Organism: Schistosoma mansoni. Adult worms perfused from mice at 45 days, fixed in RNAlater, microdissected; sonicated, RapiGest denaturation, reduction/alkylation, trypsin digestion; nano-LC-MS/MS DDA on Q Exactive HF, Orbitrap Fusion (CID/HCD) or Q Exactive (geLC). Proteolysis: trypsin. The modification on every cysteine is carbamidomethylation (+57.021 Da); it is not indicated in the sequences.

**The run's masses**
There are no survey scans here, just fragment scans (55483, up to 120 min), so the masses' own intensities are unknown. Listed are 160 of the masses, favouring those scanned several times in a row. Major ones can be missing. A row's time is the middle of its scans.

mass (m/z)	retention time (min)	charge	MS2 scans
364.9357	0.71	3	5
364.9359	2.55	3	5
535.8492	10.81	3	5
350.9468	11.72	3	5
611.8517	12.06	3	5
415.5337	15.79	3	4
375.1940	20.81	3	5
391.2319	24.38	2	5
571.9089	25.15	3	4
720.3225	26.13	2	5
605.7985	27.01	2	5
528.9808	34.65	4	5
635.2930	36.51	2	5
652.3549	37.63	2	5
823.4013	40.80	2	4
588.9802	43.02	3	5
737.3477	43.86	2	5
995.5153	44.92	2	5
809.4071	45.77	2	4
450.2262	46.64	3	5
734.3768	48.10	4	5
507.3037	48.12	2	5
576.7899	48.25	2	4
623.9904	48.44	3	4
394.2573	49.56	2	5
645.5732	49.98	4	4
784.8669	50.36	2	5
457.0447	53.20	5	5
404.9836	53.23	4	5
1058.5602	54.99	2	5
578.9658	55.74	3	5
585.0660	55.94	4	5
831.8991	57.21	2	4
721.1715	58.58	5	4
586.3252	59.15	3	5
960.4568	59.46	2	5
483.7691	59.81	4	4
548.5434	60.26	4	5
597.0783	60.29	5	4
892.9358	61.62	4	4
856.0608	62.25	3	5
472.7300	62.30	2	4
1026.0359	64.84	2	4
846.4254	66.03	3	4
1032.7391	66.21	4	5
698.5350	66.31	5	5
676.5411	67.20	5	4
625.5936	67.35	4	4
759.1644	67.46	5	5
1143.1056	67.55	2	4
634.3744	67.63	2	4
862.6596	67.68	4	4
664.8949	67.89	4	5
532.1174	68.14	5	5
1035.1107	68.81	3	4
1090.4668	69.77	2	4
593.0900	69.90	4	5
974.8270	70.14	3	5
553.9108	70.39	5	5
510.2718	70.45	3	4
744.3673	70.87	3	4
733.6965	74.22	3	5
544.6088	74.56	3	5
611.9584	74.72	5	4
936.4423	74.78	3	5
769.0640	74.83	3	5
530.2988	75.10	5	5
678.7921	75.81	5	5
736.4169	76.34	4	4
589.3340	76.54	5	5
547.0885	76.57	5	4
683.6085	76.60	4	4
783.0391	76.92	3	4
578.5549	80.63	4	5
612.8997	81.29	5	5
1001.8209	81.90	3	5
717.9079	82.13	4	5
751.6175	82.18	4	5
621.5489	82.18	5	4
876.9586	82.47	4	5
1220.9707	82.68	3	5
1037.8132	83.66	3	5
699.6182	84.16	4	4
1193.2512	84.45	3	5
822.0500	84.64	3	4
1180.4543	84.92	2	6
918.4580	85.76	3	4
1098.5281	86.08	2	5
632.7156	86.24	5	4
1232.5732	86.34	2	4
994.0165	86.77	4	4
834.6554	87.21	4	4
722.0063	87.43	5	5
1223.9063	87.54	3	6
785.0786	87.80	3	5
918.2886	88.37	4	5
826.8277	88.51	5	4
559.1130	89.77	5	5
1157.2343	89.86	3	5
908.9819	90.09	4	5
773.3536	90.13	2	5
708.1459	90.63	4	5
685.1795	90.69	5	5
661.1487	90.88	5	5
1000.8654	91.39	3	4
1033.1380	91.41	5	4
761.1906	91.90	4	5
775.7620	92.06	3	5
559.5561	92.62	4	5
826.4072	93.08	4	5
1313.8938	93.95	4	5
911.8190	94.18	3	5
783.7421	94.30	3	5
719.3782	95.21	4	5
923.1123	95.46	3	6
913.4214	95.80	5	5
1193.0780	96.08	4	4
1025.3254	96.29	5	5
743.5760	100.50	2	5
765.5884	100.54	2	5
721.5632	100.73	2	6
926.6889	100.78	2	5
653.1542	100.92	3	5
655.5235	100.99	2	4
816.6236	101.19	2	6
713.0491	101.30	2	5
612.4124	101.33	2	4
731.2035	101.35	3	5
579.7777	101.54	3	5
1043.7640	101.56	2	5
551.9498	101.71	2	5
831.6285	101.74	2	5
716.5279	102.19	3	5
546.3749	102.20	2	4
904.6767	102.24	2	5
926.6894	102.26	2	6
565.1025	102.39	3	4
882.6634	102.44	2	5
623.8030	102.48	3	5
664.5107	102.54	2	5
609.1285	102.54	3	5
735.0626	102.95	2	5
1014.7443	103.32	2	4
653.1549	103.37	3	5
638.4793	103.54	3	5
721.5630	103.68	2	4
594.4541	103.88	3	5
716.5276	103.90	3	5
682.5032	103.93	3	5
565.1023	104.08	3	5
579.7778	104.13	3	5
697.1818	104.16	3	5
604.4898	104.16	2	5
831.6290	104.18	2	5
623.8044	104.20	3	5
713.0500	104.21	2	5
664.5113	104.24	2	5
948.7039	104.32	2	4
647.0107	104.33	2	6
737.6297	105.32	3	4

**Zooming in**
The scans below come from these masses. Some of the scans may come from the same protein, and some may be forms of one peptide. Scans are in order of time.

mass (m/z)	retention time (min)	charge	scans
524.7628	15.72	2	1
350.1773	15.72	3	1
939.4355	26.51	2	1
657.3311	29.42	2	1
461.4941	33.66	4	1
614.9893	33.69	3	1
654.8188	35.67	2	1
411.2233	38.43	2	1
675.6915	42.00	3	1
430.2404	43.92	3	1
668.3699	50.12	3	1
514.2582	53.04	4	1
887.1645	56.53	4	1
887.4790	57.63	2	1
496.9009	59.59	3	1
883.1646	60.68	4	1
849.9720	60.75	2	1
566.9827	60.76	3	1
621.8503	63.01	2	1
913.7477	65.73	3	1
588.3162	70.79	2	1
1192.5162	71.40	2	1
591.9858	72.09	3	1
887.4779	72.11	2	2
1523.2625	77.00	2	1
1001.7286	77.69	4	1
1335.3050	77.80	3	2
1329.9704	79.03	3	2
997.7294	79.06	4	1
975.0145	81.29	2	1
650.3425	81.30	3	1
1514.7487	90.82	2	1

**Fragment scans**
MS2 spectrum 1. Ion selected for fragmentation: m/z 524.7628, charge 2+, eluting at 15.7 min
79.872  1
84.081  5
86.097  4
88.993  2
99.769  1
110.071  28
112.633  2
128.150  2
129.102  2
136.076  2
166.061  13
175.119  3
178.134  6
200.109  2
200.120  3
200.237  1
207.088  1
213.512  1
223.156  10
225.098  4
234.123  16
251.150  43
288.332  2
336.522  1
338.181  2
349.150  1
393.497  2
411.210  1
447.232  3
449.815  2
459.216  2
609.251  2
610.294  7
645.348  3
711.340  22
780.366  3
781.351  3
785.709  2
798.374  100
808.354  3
Matched peaks: 175.12 (y1) | 447.23 (y4) | 610.29 (y5) | 711.34 (y6) | 798.37 (y7) | 251.15 (b2) | 338.18 (b3) | 780.37 (y7-18) | 781.35 (y7-17) | 459.22 (y8-18(2+)) | 223.16 (a2) | 207.09 (int(HS-18)) | 225.10 (int(HS)) | 349.15 (int(YGQ)) | 86.10 (imm(L/I)) | 110.07 (imm(H)) | 136.08 (imm(Y))
ID: LHSTYGQSR - 99%

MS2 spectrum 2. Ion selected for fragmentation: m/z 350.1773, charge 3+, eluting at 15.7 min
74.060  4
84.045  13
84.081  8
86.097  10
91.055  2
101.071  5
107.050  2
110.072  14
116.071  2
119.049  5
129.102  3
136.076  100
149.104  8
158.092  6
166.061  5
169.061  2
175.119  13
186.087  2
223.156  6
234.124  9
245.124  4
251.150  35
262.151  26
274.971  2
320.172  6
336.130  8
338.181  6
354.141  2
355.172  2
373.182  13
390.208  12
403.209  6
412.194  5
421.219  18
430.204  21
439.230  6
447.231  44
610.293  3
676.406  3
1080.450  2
The same neutral mass as scan 1, in a different charge state and at about the same time. Recurring here: scan 1's b2, b3, y1, y4 and y5.
Matched peaks: 175.12 (y1) | 262.15 (y2) | 390.21 (y3) | 447.23 (y4) | 610.29 (y5) | 251.15 (b2) | 338.18 (b3) | 439.23 (b4) | 158.09 (y1-17) | 245.12 (y2-17) | 373.18 (y3-17) | 430.20 (y4-17) | 320.17 (b3-18) | 421.22 (b4-18) | 223.16 (a2) | 186.09 (int(GQ)) | 74.06 (imm(T)) | 84.05 (imm(Q-17)) | 86.10 (imm(L/I)) | 101.07 (imm(Q)) | 110.07 (imm(H)) | 136.08 (imm(Y))
ID: LHSTYGQSR - 99%

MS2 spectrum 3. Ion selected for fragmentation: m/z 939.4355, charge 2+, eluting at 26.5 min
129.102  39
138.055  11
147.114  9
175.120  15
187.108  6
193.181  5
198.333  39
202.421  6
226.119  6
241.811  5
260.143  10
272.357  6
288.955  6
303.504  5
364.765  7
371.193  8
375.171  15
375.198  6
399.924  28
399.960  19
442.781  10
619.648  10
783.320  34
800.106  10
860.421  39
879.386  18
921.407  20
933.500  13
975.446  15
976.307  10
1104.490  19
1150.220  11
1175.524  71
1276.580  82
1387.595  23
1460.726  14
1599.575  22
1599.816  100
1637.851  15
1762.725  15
Matched peaks: 175.12 (y1) | 860.42 (y8) | 975.45 (y9) | 1104.49 (y10) | 1175.52 (y11) | 1276.58 (y12) | 260.14 (b2) | 375.17 (b3) | 1387.60 (y13-17)
ID: MKDVQTAEDAQTAANER - 98%

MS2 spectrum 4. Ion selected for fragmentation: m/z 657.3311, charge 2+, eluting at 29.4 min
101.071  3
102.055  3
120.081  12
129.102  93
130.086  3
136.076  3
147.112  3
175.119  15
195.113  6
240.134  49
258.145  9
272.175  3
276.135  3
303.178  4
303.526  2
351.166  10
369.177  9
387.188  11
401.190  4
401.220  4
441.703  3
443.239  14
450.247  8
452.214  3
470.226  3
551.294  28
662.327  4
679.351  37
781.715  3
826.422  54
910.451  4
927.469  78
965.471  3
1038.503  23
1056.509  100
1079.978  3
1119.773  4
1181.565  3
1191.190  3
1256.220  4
Matched peaks: 175.12 (y1) | 303.18 (y2) | 450.25 (y3) | 551.29 (y4) | 679.35 (y5) | 826.42 (y6) | 927.47 (y7) | 1056.51 (y8) | 258.15 (b2) | 387.19 (b3) | 662.33 (y5-17) | 910.45 (y7-17) | 1038.50 (y8-18) | 240.13 (b2-18) | 369.18 (b3-18) | 470.23 (b4-18) | 102.06 (a1) | 276.14 (int(FQ)) | 101.07 (imm(Q)) | 120.08 (imm(F))
ID: EKETFQTFQR - 99%

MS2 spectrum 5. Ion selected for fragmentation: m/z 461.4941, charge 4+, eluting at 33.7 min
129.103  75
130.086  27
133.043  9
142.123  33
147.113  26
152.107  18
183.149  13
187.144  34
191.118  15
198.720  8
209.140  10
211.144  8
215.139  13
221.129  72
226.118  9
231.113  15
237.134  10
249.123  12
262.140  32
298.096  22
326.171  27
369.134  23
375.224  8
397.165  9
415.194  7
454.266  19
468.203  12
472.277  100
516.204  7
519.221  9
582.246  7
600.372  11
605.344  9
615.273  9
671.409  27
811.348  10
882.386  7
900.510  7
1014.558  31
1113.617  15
Matched peaks: 147.11 (y1) | 262.14 (y2) | 375.22 (y3) | 472.28 (y4) | 600.37 (y5) | 671.41 (y6) | 900.51 (y8) | 1014.56 (y9) | 1113.62 (y10) | 215.14 (b2) | 129.10 (y1-18) | 130.09 (y1-17) | 454.27 (y4-18) | 187.14 (a2) | 183.15 (int(PL-28)) | 209.14 (int(HV-28)) | 211.14 (int(PL)) | 221.13 (int(TF-28)) | 231.11 (int(TF-18)) | 237.13 (int(HV)) | 249.12 (int(TF)) | 298.10 (int(CH)) | 326.17 (int(PLD)) | 369.13 (int(ACH)) | 397.17 (int(CHV)) | 415.19 (int(NTQA)) | 468.20 (int(ACHV)) | 516.20 (int(FACH)) | 133.04 (imm(C(cam)))
ID: LTFACHVNTQAKPLDK - 99%

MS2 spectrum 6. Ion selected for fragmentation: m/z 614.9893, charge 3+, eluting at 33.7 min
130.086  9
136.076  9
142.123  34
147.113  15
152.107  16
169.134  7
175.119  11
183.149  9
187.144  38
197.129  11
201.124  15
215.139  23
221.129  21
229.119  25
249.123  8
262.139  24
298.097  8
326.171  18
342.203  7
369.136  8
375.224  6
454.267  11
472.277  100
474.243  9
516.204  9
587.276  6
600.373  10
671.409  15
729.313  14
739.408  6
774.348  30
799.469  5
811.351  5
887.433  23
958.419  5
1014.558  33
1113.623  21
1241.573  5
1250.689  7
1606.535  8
Same neutral mass as scan 5, at another charge and at about the same time. The peaks in common include that scan's y1, y2, y3, y4, y5, y6, y9 and y10.
Matched peaks: 147.11 (y1) | 262.14 (y2) | 375.22 (y3) | 472.28 (y4) | 600.37 (y5) | 671.41 (y6) | 799.47 (y7) | 1014.56 (y9) | 1113.62 (y10) | 1250.69 (y11) | 215.14 (b2) | 130.09 (y1-17) | 454.27 (y4-18) | 197.13 (b2-18) | 187.14 (a2) | 201.12 (int(LD-28)) | 221.13 (int(TF-28)) | 229.12 (int(LD)) | 249.12 (int(TF)) | 298.10 (int(CH)) | 326.17 (int(PLD)) | 369.14 (int(ACH)) | 516.20 (int(FACH))
ID: LTFACHVNTQAKPLDK - 99%

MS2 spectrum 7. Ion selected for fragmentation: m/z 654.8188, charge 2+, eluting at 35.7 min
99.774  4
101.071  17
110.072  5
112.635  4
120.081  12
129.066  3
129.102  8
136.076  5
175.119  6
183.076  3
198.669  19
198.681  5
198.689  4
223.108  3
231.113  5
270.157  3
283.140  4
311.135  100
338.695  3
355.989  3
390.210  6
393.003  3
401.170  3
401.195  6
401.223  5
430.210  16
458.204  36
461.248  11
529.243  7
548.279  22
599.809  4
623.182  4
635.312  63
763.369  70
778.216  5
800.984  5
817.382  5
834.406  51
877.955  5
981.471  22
Matched peaks: 175.12 (y1) | 390.21 (y3) | 461.25 (y4) | 548.28 (y5) | 635.31 (y6) | 763.37 (y7) | 834.41 (y8) | 981.47 (y9) | 817.38 (y8-17) | 183.08 (b2-17) | 311.14 (b3-17) | 458.20 (b4-17) | 529.24 (b5-17) | 101.07 (a1) | 120.08 (imm(F))
ID: QAQFAQSSATNR - 99%

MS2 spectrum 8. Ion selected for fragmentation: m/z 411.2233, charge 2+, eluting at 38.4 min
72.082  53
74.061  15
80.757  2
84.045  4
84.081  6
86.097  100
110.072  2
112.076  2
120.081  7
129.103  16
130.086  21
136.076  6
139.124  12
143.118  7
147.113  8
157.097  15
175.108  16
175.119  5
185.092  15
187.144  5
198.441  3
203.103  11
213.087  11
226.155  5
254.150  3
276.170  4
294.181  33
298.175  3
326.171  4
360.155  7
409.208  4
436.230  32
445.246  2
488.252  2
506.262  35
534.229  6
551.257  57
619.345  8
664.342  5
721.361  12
Matched peaks: 147.11 (y1) | 294.18 (y2) | 409.21 (y3) | 506.26 (y4) | 619.35 (y5) | 203.10 (b2) | 129.10 (y1-18) | 130.09 (y1-17) | 276.17 (y2-18) | 488.25 (y4-18) | 185.09 (b2-18) | 298.18 (b3-18) | 74.06 (a1) | 175.11 (a2) | 213.09 (int(PD)) | 326.17 (int(LPD)) | 360.16 (int(PDF)) | 84.08 (imm(K-17)) | 86.10 (imm(L/I)) | 120.08 (imm(F))
ID: TTLPDFK - 99%

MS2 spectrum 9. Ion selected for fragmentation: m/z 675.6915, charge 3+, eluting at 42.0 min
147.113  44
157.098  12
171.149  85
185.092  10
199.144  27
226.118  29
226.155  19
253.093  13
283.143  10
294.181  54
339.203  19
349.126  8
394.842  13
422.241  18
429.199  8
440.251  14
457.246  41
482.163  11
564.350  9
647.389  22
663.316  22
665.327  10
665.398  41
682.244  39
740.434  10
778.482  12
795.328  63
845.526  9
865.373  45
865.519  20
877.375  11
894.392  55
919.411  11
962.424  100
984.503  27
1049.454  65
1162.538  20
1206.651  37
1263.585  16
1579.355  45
Matched peaks: 147.11 (y1) | 663.32 (y5) | 865.37 (y7) | 962.42 (y8) | 1049.45 (y9) | 1162.54 (y10) | 1263.59 (y11) | 199.14 (b2) | 845.53 (b8-18) | 171.15 (a2) | 339.20 (int(PQL)) | 440.25 (int(PQLT)) | 564.35 (int(PKPQL)) | 665.40 (int(PKPQLT))
ID: VVPKPQLTISPSDENCIK - 90%

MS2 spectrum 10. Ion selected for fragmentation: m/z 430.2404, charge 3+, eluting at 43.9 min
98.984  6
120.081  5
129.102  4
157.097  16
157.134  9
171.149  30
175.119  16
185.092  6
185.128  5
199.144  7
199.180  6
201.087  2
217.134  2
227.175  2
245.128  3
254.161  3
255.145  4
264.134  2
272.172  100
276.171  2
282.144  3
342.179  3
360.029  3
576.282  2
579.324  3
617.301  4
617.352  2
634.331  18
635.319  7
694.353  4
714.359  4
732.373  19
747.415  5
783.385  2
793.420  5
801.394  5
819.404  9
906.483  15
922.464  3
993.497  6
Matched peaks: 175.12 (y1) | 272.17 (y2) | 906.48 (y7) | 199.14 (b2) | 254.16 (y2-18) | 255.15 (y2-17) | 171.15 (a2) | 157.10 (int(SP-28)) | 185.09 (int(SP)) | 217.13 (int(PF-28)) | 245.13 (int(PF)) | 264.13 (int(SPP-18)) | 276.17 (int(FK)) | 282.14 (int(SPP)) | 342.18 (int(PPF)) | 635.32 (int(PFFKD)) | 732.37 (int(PPFFKD)) | 120.08 (imm(F))
ID: VVSPPFFKDPR - 90%

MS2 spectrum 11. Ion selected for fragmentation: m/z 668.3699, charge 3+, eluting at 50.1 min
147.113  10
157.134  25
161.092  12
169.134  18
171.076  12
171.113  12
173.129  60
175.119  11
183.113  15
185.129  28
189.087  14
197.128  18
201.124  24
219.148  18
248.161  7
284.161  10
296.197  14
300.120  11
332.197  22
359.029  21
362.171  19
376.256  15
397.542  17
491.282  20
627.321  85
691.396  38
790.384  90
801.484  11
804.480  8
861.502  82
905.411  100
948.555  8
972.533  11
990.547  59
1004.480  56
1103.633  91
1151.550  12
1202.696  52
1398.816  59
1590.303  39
Matched peaks: 147.11 (y1) | 248.16 (y2) | 376.26 (y3) | 491.28 (y4) | 691.40 (y6) | 804.48 (y7) | 861.50 (y8) | 990.55 (y9) | 1103.63 (y10) | 1202.70 (y11) | 1398.82 (y13) | 201.12 (b2) | 972.53 (y9-18) | 183.11 (b2-18) | 173.13 (a2) | 161.09 (int(TS-28)) | 169.13 (int(PV-28)) | 171.08 (int(TS-18)) | 171.11 (int(GL)) | 189.09 (int(TS)) | 197.13 (int(PV)) | 284.16 (int(SPV)) | 296.20 (int(PVV))
ID: VTSTESPVVLEGLSIDKTK - 99%
Probably co-isolated: ALFVDYPGSGGPR (2+, m/z 668.34): 175.12 (y1) | 185.13 (b2) | 332.20 (b3) | 627.32 (y7) | 790.38 (y8) | 905.41 (y9) | 1004.48 (y10) | 1151.55 (y11)

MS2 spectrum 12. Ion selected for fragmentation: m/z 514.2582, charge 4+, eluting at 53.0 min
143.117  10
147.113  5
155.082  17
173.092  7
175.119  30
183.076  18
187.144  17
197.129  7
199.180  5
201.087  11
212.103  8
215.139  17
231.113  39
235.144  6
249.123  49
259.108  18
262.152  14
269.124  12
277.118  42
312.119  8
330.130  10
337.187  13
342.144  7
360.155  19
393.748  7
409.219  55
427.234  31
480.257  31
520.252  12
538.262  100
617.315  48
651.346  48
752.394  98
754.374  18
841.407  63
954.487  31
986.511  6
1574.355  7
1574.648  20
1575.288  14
Matched peaks: 175.12 (y1) | 480.26 (y4) | 617.32 (y5) | 754.37 (y6) | 841.41 (y7) | 954.49 (y8) | 201.09 (b2) | 330.13 (b3) | 183.08 (b2-18) | 312.12 (b3-18) | 173.09 (a2) | 269.12 (int(PNG))
ID: EAEFEIPNGLISHHSFAR - 90%
Probably co-isolated: EFTLEFSR (2+, m/z 514.76): 262.15 (y2) | 277.12 (b2) | 409.22 (y3) | 538.26 (y4) | 651.35 (y5) | 752.39 (y6)

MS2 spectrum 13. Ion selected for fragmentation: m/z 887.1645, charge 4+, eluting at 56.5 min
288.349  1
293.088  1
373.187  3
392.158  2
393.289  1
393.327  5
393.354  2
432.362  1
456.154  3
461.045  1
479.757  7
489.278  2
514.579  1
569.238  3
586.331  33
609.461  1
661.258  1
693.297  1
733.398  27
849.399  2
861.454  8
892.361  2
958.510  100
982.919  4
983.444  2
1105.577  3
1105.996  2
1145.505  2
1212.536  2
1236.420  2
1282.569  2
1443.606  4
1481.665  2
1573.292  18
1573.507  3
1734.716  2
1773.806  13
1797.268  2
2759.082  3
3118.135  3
Matched peaks: 489.28 (y4) | 586.33 (y5) | 733.40 (y6) | 861.45 (y7) | 958.51 (y8) | 479.76 (y8(2+)) | 1105.58 (y9) | 456.15 (b3) | 569.24 (b4) | 892.36 (b7) | 392.16 (b3-64) | 982.92 (b17-18(2+)) | 373.19 (int(FPQ))
ID: [Acetyl]-M[Oxidation]EHIGEHSTSIYHDTVSIGGGSSFPQFPSQVR - 90%

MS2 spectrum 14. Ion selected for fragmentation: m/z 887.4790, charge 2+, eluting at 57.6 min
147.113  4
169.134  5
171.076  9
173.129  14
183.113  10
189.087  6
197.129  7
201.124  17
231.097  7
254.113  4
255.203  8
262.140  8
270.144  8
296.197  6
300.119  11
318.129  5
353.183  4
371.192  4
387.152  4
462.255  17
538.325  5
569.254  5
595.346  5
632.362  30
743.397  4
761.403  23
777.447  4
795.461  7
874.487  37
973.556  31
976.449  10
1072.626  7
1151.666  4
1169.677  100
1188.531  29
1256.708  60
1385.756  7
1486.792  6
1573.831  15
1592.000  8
Against scan 11, this peptide measures about 229.14 Da lighter. The peaks in common include scan 11's b2 and y1. Moved by the same mass: that scan's y4 to 262.14 (y2 here), y6 to 462.26 (y4 here), y8 to 632.36 (y6 here), y9 to 761.40 (y7 here), y10 to 874.49 (y8 here).
Matched peaks: 147.11 (y1) | 262.14 (y2) | 462.26 (y4) | 632.36 (y6) | 761.40 (y7) | 874.49 (y8) | 973.56 (y9) | 1072.63 (y10) | 1169.68 (y11) | 1256.71 (y12) | 1385.76 (y13) | 1486.79 (y14) | 1573.83 (y15) | 201.12 (b2) | 743.40 (y7-18) | 1151.67 (y11-18) | 183.11 (b2-18) | 270.14 (b3-18) | 371.19 (b4-18) | 173.13 (a2) | 169.13 (int(PV-28)) | 171.08 (int(TS-18)) | 189.09 (int(TS)) | 197.13 (int(PV)) | 231.10 (int(TE)) | 296.20 (int(PVV)) | 300.12 (int(STE-18)) | 318.13 (int(STE)) | 538.33 (int(PVVLE)) | 595.35 (int(PVVLEG))
ID: VTSTESPVVLEGLSIDK - 99%

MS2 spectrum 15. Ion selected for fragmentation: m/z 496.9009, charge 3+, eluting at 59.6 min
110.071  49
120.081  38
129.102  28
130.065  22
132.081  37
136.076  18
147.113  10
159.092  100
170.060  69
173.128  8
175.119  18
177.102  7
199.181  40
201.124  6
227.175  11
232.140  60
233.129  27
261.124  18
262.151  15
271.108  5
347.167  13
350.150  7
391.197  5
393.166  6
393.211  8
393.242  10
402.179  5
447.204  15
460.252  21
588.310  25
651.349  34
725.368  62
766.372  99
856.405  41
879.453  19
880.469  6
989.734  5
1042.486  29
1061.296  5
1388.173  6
Matched peaks: 175.12 (y1) | 232.14 (y2) | 347.17 (y3) | 460.25 (y4) | 588.31 (y5) | 725.37 (y6) | 856.41 (y7) | 1042.49 (y8) | 447.20 (b3) | 233.13 (int(PY-28)) | 261.12 (int(PY)) | 350.15 (int(YW)) | 110.07 (imm(H)) | 136.08 (imm(Y)) | 159.09 (imm(W))
ID: WPYWMHQLDGR - 99%

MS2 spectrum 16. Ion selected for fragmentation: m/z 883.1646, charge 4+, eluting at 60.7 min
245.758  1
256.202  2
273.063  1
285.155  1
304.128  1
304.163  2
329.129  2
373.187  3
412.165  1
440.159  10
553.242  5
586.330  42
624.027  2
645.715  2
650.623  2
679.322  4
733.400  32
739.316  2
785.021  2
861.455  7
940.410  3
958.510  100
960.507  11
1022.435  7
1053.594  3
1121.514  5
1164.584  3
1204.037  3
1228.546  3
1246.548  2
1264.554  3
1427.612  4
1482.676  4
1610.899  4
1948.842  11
Compared with scan 13, this peptide measures about 16.00 Da lighter. Recurring here: that scan's y5, y6, y7 and y8. Moved by the same mass: that scan's b3 to 440.16, b4 to 553.24.
Matched peaks: 586.33 (y5) | 733.40 (y6) | 861.46 (y7) | 958.51 (y8) | 440.16 (b3) | 553.24 (b4) | 739.32 (b6) | 1264.55 (b11) | 1427.61 (b12) | 940.41 (b16(2+)) | 285.16 (y5-17(2+)) | 1246.55 (b11-18) | 1948.84 (b17-18) | 1204.04 (b23-18(2+)) | 412.17 (a3) | 373.19 (int(FPQ))
ID: [Acetyl]-MEHIGEHSTSIYHDTVSIGGGSSFPQFPSQVR - 90%

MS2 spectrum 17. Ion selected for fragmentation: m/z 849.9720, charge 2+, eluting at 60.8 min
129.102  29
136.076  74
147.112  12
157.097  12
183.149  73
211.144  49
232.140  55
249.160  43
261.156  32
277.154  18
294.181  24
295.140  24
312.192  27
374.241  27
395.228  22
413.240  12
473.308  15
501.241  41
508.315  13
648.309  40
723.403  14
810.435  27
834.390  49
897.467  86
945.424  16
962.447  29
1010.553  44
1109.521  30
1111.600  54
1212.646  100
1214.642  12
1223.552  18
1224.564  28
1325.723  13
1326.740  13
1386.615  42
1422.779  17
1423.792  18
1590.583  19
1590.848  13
Matched peaks: 147.11 (y1) | 261.16 (y2) | 374.24 (y3) | 473.31 (y4) | 723.40 (y6) | 810.44 (y7) | 897.47 (y8) | 1010.55 (y9) | 1111.60 (y10) | 1212.65 (y11) | 1422.78 (y13) | 277.15 (b2) | 129.10 (y1-18) | 249.16 (a2) | 183.15 (int(PL-28)) | 211.14 (int(PL)) | 294.18 (int(PLT-18)) | 312.19 (int(PLT)) | 413.24 (int(PLTT)) | 136.08 (imm(Y)) | 1423.79 (y13 iso1)
ID: LYPLTTLSSSYVINK - 99%

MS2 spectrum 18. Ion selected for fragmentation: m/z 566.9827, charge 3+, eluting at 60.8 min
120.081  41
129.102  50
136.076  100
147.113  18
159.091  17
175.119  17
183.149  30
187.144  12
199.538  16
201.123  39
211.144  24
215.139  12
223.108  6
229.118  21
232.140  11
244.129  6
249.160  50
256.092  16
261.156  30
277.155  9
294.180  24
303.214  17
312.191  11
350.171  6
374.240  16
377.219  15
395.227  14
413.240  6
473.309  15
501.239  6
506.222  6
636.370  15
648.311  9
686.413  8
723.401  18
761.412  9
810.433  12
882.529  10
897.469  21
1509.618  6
The same neutral mass as scan 17, at another charge and at about the same time. Recurring here: scan 17's b2, y1, y2, y3, y4, y6, y7 and y8.
Matched peaks: 147.11 (y1) | 261.16 (y2) | 374.24 (y3) | 473.31 (y4) | 636.37 (y5) | 723.40 (y6) | 810.43 (y7) | 897.47 (y8) | 277.16 (b2) | 129.10 (y1-18) | 244.13 (y2-17) | 249.16 (a2) | 183.15 (int(PL-28)) | 187.14 (int(LT-28)) | 201.12 (int(LS)) | 211.14 (int(PL)) | 215.14 (int(LT)) | 294.18 (int(PLT-18)) | 312.19 (int(PLT)) | 350.17 (int(SYV)) | 413.24 (int(PLTT)) | 136.08 (imm(Y))
ID: LYPLTTLSSSYVINK - 99%

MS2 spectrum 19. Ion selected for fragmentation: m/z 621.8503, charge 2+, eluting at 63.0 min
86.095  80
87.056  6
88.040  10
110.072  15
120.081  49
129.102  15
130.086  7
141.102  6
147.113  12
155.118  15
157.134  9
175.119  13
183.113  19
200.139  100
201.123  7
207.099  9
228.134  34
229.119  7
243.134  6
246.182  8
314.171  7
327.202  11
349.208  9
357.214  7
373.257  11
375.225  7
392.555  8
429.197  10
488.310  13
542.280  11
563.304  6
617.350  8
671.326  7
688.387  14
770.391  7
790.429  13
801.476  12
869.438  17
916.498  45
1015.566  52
Matched peaks: 147.11 (y1) | 246.18 (y2) | 375.23 (y3) | 488.31 (y4) | 617.35 (y5) | 688.39 (y6) | 801.48 (y7) | 916.50 (y8) | 1015.57 (y9) | 228.13 (b2) | 327.20 (b3) | 129.10 (y1-18) | 130.09 (y1-17) | 357.21 (y3-18) | 87.06 (a1) | 200.14 (a2) | 201.12 (int(DL-28)) | 229.12 (int(DL)) | 243.13 (int(EL)) | 314.17 (int(LAE)) | 429.20 (int(DLAE)) | 86.10 (imm(L/I)) | 88.04 (imm(D))
ID: NLVDLAELEVK - 99%

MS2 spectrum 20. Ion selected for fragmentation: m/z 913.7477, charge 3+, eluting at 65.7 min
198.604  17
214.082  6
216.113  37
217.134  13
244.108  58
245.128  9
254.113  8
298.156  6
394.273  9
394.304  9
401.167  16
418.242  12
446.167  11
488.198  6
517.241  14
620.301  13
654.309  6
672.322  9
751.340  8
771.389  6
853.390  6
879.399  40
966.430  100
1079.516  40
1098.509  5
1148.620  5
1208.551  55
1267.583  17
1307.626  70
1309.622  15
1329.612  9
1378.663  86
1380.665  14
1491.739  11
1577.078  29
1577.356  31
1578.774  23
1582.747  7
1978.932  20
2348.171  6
Matched peaks: 418.24 (y3) | 620.30 (y5) | 751.34 (y6) | 879.40 (y8) | 966.43 (y9) | 1079.52 (y10) | 1208.55 (y11) | 1307.63 (y12) | 1378.66 (y13) | 1491.74 (y14) | 1578.77 (y15) | 1978.93 (y19) | 244.11 (b2) | 446.17 (b4) | 216.11 (a2) | 401.17 (int(TDPS)) | 488.20 (int(PSSES))
ID: GWSDVTDPSSESLAVEISGAMSDKDR - 90%

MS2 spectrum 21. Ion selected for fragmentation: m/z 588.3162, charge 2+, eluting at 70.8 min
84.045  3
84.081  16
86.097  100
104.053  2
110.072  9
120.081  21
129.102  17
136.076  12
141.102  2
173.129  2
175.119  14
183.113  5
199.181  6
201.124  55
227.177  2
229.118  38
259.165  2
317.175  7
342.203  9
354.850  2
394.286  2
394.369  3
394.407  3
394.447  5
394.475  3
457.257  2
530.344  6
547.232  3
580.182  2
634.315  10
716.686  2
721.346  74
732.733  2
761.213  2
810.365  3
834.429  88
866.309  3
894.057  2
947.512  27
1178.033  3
Matched peaks: 175.12 (y1) | 634.32 (y4) | 721.35 (y5) | 834.43 (y6) | 947.51 (y7) | 229.12 (b2) | 342.20 (b3) | 457.26 (y3-17) | 201.12 (a2) | 199.18 (int(LI-28)) | 227.18 (int(LI)) | 547.23 (int(LSCW)) | 86.10 (imm(L/I))
ID: DLILSCWIR - 99%

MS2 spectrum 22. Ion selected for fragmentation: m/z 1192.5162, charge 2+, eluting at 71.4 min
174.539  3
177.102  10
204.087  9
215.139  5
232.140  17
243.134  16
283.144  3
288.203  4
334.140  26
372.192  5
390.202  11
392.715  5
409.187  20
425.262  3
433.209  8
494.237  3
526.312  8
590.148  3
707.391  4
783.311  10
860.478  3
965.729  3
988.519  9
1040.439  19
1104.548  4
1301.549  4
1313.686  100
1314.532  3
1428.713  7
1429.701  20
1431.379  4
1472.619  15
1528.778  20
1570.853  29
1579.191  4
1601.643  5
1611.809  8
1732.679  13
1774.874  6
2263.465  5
Matched peaks: 232.14 (y2) | 494.24 (y4) | 783.31 (y6) | 1040.44 (y9) | 1301.55 (y11) | 1472.62 (y13) | 1601.64 (y14) | 1732.68 (y15) | 243.13 (b2) | 390.20 (b3) | 372.19 (b3-18) | 215.14 (a2)
ID: ELFYVMEGNNFGTVCEFDGR - 99%

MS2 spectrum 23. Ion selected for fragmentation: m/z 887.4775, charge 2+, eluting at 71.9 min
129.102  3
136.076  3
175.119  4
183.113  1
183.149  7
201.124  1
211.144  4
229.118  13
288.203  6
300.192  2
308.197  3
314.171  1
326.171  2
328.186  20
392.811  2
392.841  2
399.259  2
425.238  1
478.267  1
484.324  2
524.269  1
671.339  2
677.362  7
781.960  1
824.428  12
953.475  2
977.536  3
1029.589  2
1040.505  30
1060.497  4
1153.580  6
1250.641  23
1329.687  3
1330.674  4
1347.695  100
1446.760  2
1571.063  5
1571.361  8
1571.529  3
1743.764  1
Matched peaks: 175.12 (y1) | 288.20 (y2) | 677.36 (y5) | 824.43 (y6) | 953.48 (y7) | 1040.51 (y8) | 1153.58 (y9) | 1250.64 (y10) | 1347.70 (y11) | 1446.76 (y12) | 229.12 (b2) | 328.19 (b3) | 1329.69 (y11-18) | 1330.67 (y11-17) | 201.12 (a2) | 300.19 (a3) | 183.15 (int(PI-28)) | 211.14 (int(PI)) | 308.20 (int(PPI)) | 314.17 (int(DVV)) | 524.27 (int(PPISE)) | 671.34 (int(PPISEF)) | 136.08 (imm(Y))
ID: IDVVPPISEFPYELR - 99%

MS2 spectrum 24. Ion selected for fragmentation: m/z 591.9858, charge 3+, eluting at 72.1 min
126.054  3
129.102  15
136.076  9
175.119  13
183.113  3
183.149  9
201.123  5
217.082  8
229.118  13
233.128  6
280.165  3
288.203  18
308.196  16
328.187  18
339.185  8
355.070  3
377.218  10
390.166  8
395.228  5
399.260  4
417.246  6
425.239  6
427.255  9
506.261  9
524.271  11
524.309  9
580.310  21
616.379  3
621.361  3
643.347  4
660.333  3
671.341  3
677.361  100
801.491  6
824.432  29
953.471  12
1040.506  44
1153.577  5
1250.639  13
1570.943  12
Same neutral mass as scan 23, in a different charge state and at about the same time. Shared peaks include that scan's b3, y1, y2, y5, y6, y7, y8 and y10.
Matched peaks: 175.12 (y1) | 288.20 (y2) | 417.25 (y3) | 580.31 (y4) | 677.36 (y5) | 339.19 (y5(2+)) | 824.43 (y6) | 953.47 (y7) | 1040.51 (y8) | 1250.64 (y10) | 229.12 (b2) | 328.19 (b3) | 427.26 (b4) | 524.31 (b5) | 621.36 (b6) | 660.33 (y5-17) | 201.12 (a2) | 399.26 (a4) | 217.08 (int(SE)) | 308.20 (int(PPI)) | 390.17 (int(PYE)) | 395.23 (int(PPIS)) | 524.27 (int(PPISE)) | 671.34 (int(PPISEF)) | 136.08 (imm(Y))
ID: IDVVPPISEFPYELR - 99%

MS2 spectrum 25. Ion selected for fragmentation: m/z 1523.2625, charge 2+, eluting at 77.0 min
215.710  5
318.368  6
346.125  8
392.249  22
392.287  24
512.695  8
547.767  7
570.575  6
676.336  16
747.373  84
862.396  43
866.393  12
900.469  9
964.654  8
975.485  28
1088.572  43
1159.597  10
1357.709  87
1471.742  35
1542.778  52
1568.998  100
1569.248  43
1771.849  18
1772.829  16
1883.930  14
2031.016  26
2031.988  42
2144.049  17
Matched peaks: 676.34 (y6) | 747.37 (y7) | 862.40 (y8) | 975.49 (y9) | 1088.57 (y10) | 1159.60 (y11) | 1357.71 (y13) | 1471.74 (y14) | 1542.78 (y15) | 1771.85 (y17) | 2031.99 (y19) | 346.13 (int(SEE))
ID: INGASEESLIFLNDANPTALLDASANTQR - 90%

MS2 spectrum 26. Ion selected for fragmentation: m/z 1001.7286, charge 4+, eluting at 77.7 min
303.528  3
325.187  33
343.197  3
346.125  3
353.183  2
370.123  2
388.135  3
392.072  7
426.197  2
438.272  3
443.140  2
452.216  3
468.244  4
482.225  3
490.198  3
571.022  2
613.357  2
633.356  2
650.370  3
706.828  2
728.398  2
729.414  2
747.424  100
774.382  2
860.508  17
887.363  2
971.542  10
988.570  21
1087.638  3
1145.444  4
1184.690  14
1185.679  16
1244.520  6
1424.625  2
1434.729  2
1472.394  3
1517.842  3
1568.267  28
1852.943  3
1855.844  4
Matched peaks: 650.37 (y6) | 747.42 (y7) | 860.51 (y8) | 988.57 (y9) | 1087.64 (y10) | 1184.69 (y11) | 887.36 (b8) | 1145.44 (b10) | 1244.52 (b11) | 729.41 (y7-18) | 971.54 (y9-17) | 353.18 (b4-18) | 482.23 (b5-18) | 325.19 (int(PVQ)) | 346.13 (int(DTE)) | 370.12 (int(EEE-18)) | 388.14 (int(EEE)) | 438.27 (int(PVQI)) | 490.20 (int(M[Oxidation]NLD))
ID: EAGIEEEEEEVIEKEIM[Oxidation]NLDTEDEPVQIPSTTTLK - 90%

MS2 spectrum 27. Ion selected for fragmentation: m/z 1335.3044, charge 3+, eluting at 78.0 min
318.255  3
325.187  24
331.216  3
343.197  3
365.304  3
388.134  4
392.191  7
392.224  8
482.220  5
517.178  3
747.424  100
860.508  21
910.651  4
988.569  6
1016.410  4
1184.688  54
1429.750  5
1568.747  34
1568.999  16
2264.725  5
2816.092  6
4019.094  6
The same neutral mass as scan 26, at another charge and at about the same time. Recurring here: scan 26's y7, y8, y9 and y11.
Matched peaks: 747.42 (y7) | 860.51 (y8) | 988.57 (y9) | 1184.69 (y11) | 1016.41 (b9) | 482.22 (b5-18) | 325.19 (int(PVQ)) | 388.13 (int(EEE)) | 517.18 (int(EEEE))
ID: EAGIEEEEEEVIEKEIM[Oxidation]NLDTEDEPVQIPSTTTLK - 60%; else anything else - 40%

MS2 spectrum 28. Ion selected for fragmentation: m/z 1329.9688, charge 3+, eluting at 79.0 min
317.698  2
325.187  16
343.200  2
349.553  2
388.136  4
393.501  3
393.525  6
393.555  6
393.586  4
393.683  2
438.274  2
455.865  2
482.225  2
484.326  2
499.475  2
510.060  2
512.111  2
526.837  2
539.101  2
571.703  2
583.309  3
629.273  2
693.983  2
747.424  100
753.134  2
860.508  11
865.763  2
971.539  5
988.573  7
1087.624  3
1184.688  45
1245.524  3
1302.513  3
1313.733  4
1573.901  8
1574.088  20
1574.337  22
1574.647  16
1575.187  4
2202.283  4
Against scan 26, the neutral mass is about 16.00 Da lighter. Shared peaks include that scan's y7, y8, y9, y10 and y11.
Matched peaks: 747.42 (y7) | 860.51 (y8) | 988.57 (y9) | 1087.62 (y10) | 1184.69 (y11) | 1313.73 (y12) | 629.27 (b6) | 971.54 (y9-17) | 482.23 (b5-18) | 325.19 (int(PVQ)) | 388.14 (int(EEE)) | 438.27 (int(PVQI))
ID: EAGIEEEEEEVIEKEIMNLDTEDEPVQIPSTTTLK - 60%; else anything else - 40%

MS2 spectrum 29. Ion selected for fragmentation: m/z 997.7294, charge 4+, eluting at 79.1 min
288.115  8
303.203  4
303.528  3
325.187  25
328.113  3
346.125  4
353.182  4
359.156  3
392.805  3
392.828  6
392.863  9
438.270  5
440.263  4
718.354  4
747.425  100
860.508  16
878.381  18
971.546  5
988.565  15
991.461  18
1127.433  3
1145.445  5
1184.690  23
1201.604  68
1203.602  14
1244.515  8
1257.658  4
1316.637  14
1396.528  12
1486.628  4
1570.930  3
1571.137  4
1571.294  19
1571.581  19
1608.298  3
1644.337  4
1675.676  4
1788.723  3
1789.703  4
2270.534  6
Compared with scan 26, this peptide measures about 16.00 Da lighter. The peaks in common include scan 26's b10, b11, y7, y8, y9 and y11.
Matched peaks: 747.43 (y7) | 860.51 (y8) | 988.57 (y9) | 1184.69 (y11) | 1145.45 (b10) | 1244.52 (b11) | 1486.63 (b13) | 971.55 (y9-17) | 353.18 (b4-18) | 1127.43 (b10-18) | 325.19 (int(PVQ)) | 328.11 (int(DTE-18)) | 346.13 (int(DTE)) | 438.27 (int(PVQI))
ID: EAGIEEEEEEVIEKEIMNLDTEDEPVQIPSTTTLK - 60%; else anything else - 40%

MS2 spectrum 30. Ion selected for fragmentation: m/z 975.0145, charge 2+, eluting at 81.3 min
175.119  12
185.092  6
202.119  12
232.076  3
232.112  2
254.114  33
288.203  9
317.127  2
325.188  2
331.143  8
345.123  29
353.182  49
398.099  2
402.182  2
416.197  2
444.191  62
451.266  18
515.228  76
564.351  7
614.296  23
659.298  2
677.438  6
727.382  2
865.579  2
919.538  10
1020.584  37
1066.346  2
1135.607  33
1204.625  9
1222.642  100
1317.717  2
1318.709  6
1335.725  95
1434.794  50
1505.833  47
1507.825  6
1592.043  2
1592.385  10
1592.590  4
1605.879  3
Matched peaks: 175.12 (y1) | 288.20 (y2) | 451.27 (y3) | 564.35 (y4) | 677.44 (y5) | 919.54 (y7) | 1020.58 (y8) | 1135.61 (y9) | 1222.64 (y10) | 1335.73 (y11) | 1434.79 (y12) | 1505.83 (y13) | 185.09 (b2) | 345.12 (b3) | 444.19 (b4) | 515.23 (b5) | 614.30 (b6) | 727.38 (b7) | 1204.63 (y10-18) | 1317.72 (y11-18) | 1318.71 (y11-17) | 317.13 (a3) | 416.20 (a4) | 232.08 (int(AC)) | 331.14 (int(ACV)) | 402.18 (int(ACVA))
ID: [Acetyl]-AACVAVISDTNQLLYLR - 99%

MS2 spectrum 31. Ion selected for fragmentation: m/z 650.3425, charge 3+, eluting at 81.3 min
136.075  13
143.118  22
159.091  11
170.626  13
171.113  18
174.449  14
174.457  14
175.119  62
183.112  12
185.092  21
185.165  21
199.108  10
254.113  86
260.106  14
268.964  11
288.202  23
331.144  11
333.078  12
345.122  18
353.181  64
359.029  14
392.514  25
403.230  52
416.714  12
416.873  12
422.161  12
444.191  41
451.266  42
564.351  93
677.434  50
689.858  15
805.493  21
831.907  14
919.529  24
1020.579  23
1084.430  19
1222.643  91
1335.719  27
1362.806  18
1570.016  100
The same neutral mass as scan 30, at another charge and at about the same time. Recurring here: that scan's y2, y3, y4, y5, y7, y8, y10 and y11.
Matched peaks: 175.12 (y1) | 288.20 (y2) | 451.27 (y3) | 564.35 (y4) | 677.43 (y5) | 805.49 (y6) | 919.53 (y7) | 1020.58 (y8) | 1222.64 (y10) | 1335.72 (y11) | 185.09 (b2) | 345.12 (b3) | 444.19 (b4) | 143.12 (int(VA-28)) | 171.11 (int(VA)) | 260.11 (int(CV)) | 331.14 (int(ACV)) | 136.08 (imm(Y))
ID: [Acetyl]-AACVAVISDTNQLLYLR - 99%

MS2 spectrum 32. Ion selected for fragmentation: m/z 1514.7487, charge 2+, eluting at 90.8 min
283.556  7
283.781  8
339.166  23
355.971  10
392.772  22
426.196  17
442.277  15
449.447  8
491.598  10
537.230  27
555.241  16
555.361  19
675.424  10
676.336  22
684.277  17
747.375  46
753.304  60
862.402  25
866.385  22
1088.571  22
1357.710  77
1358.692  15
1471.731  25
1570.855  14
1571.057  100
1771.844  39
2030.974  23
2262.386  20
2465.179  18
Matched peaks: 676.34 (y6) | 747.38 (y7) | 862.40 (y8) | 1088.57 (y10) | 1357.71 (y13) | 1471.73 (y14) | 1771.84 (y17) | 339.17 (b4) | 426.20 (b5) | 555.24 (b6) | 684.28 (b7) | 537.23 (b6-18) | 753.30 (b8-18) | 866.39 (b9-18)
ID: IN[Ammonia-loss]GASEESLIFLNDANPTALLDASANTQR - 35%; else anything else - 65%

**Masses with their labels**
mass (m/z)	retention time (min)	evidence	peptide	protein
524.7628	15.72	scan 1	LHSTYGQSR	Bravo_FIGEY domain-containing protein (A0A5K4ELB7)
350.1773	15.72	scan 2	LHSTYGQSR	Bravo_FIGEY domain-containing protein (A0A5K4ELB7)
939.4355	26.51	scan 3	MKDVQTAEDAQTAANER	Sorting nexin (A0A5K4E8I5)
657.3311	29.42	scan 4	EKETFQTFQR	Bravo_FIGEY domain-containing protein (A0A5K4ELB7)
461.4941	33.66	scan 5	LTFACHVNTQAKPLDK	Bravo_FIGEY domain-containing protein (A0A5K4ELB7)
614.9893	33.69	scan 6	LTFACHVNTQAKPLDK	Bravo_FIGEY domain-containing protein (A0A5K4ELB7)
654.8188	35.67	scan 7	QAQFAQSSATNR	Bravo_FIGEY domain-containing protein (A0A5K4ELB7)
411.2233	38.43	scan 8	TTLPDFK	Sorting nexin (A0A5K4E8I5)
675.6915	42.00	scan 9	VVPKPQLTISPSDENCIK	Bravo_FIGEY domain-containing protein (A0A5K4ELB7)
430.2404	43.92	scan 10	VVSPPFFKDPR	Bravo_FIGEY domain-containing protein (A0A5K4ELB7)
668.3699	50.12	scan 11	VTSTESPVVLEGLSIDKTK	Bravo_FIGEY domain-containing protein (A0A5K4ELB7)
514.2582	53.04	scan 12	EAEFEIPNGLISHHSFAR	Bravo_FIGEY domain-containing protein (A0A5K4ELB7)
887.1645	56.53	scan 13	[Acetyl]-M[Oxidation]EHIGEHSTSIYHDTVSIGGGSSFPQFPSQVR	Sorting nexin (A0A5K4E8I5)
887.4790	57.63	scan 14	VTSTESPVVLEGLSIDK	Bravo_FIGEY domain-containing protein (A0A5K4ELB7)
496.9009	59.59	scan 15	WPYWMHQLDGR	Bravo_FIGEY domain-containing protein (A0A5K4ELB7)
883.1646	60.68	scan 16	[Acetyl]-MEHIGEHSTSIYHDTVSIGGGSSFPQFPSQVR	Sorting nexin (A0A5K4E8I5)
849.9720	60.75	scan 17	LYPLTTLSSSYVINK	Bravo_FIGEY domain-containing protein (A0A5K4ELB7)
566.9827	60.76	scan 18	LYPLTTLSSSYVINK	Bravo_FIGEY domain-containing protein (A0A5K4ELB7)
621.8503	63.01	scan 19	NLVDLAELEVK	Sorting nexin (A0A5K4E8I5)
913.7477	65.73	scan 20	GWSDVTDPSSESLAVEISGAMSDKDR	Sorting nexin (A0A5K4E8I5)
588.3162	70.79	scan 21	DLILSCWIR	Bravo_FIGEY domain-containing protein (A0A5K4ELB7)
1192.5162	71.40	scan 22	ELFYVMEGNNFGTVCEFDGR	Bravo_FIGEY domain-containing protein (A0A5K4ELB7)
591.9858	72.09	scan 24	IDVVPPISEFPYELR	Bravo_FIGEY domain-containing protein (A0A5K4ELB7)
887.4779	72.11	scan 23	IDVVPPISEFPYELR	Bravo_FIGEY domain-containing protein (A0A5K4ELB7)
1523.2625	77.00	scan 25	INGASEESLIFLNDANPTALLDASANTQR	Bravo_FIGEY domain-containing protein (A0A5K4ELB7)
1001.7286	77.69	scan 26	EAGIEEEEEEVIEKEIM[Oxidation]NLDTEDEPVQIPSTTTLK	Bravo_FIGEY domain-containing protein (A0A5K4ELB7)
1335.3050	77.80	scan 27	EAGIEEEEEEVIEKEIM[Oxidation]NLDTEDEPVQIPSTTTLK (uncertain)	Bravo_FIGEY domain-containing protein (A0A5K4ELB7), if the peptide is right
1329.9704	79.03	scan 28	EAGIEEEEEEVIEKEIMNLDTEDEPVQIPSTTTLK (uncertain)	Bravo_FIGEY domain-containing protein (A0A5K4ELB7), if the peptide is right
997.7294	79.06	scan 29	EAGIEEEEEEVIEKEIMNLDTEDEPVQIPSTTTLK (uncertain)	Bravo_FIGEY domain-containing protein (A0A5K4ELB7), if the peptide is right
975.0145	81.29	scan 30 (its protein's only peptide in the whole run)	[Acetyl]-AACVAVISDTNQLLYLR	Trafficking protein particle complex subunit 2-like protein (G4VLM6) (rests on one peptide)
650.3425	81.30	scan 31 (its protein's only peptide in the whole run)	[Acetyl]-AACVAVISDTNQLLYLR	Trafficking protein particle complex subunit 2-like protein (G4VLM6) (rests on one peptide)
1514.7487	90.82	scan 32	IN[Ammonia-loss]GASEESLIFLNDANPTALLDASANTQR (only a guess)	Bravo_FIGEY domain-containing protein (A0A5K4ELB7), if the peptide is right

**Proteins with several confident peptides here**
- Scans 1, 2, 4, 5, 6, 7, 9, 10, 11, 12, 14, 15, 17, 18, 21, 22, 23, 24, 25 and 26: 16 peptides of Bravo_FIGEY domain-containing protein (A0A5K4ELB7). These scans cover residues 26-54, 69-84, 183-197, 208-218, 291-309, 316-330, 407-417, 421-440, 512-520, 527-544, 632-666, 683-691, 698-727 and 812-821 of its 940 residues. Scans 27, 28, 29 and 32 may belong here too.
- Scans 3, 8, 13, 16, 19 and 20: 5 peptides of Sorting nexin (A0A5K4E8I5). These scans cover residues 1-58, 67-73, 350-366 and 392-402 of its 425 residues.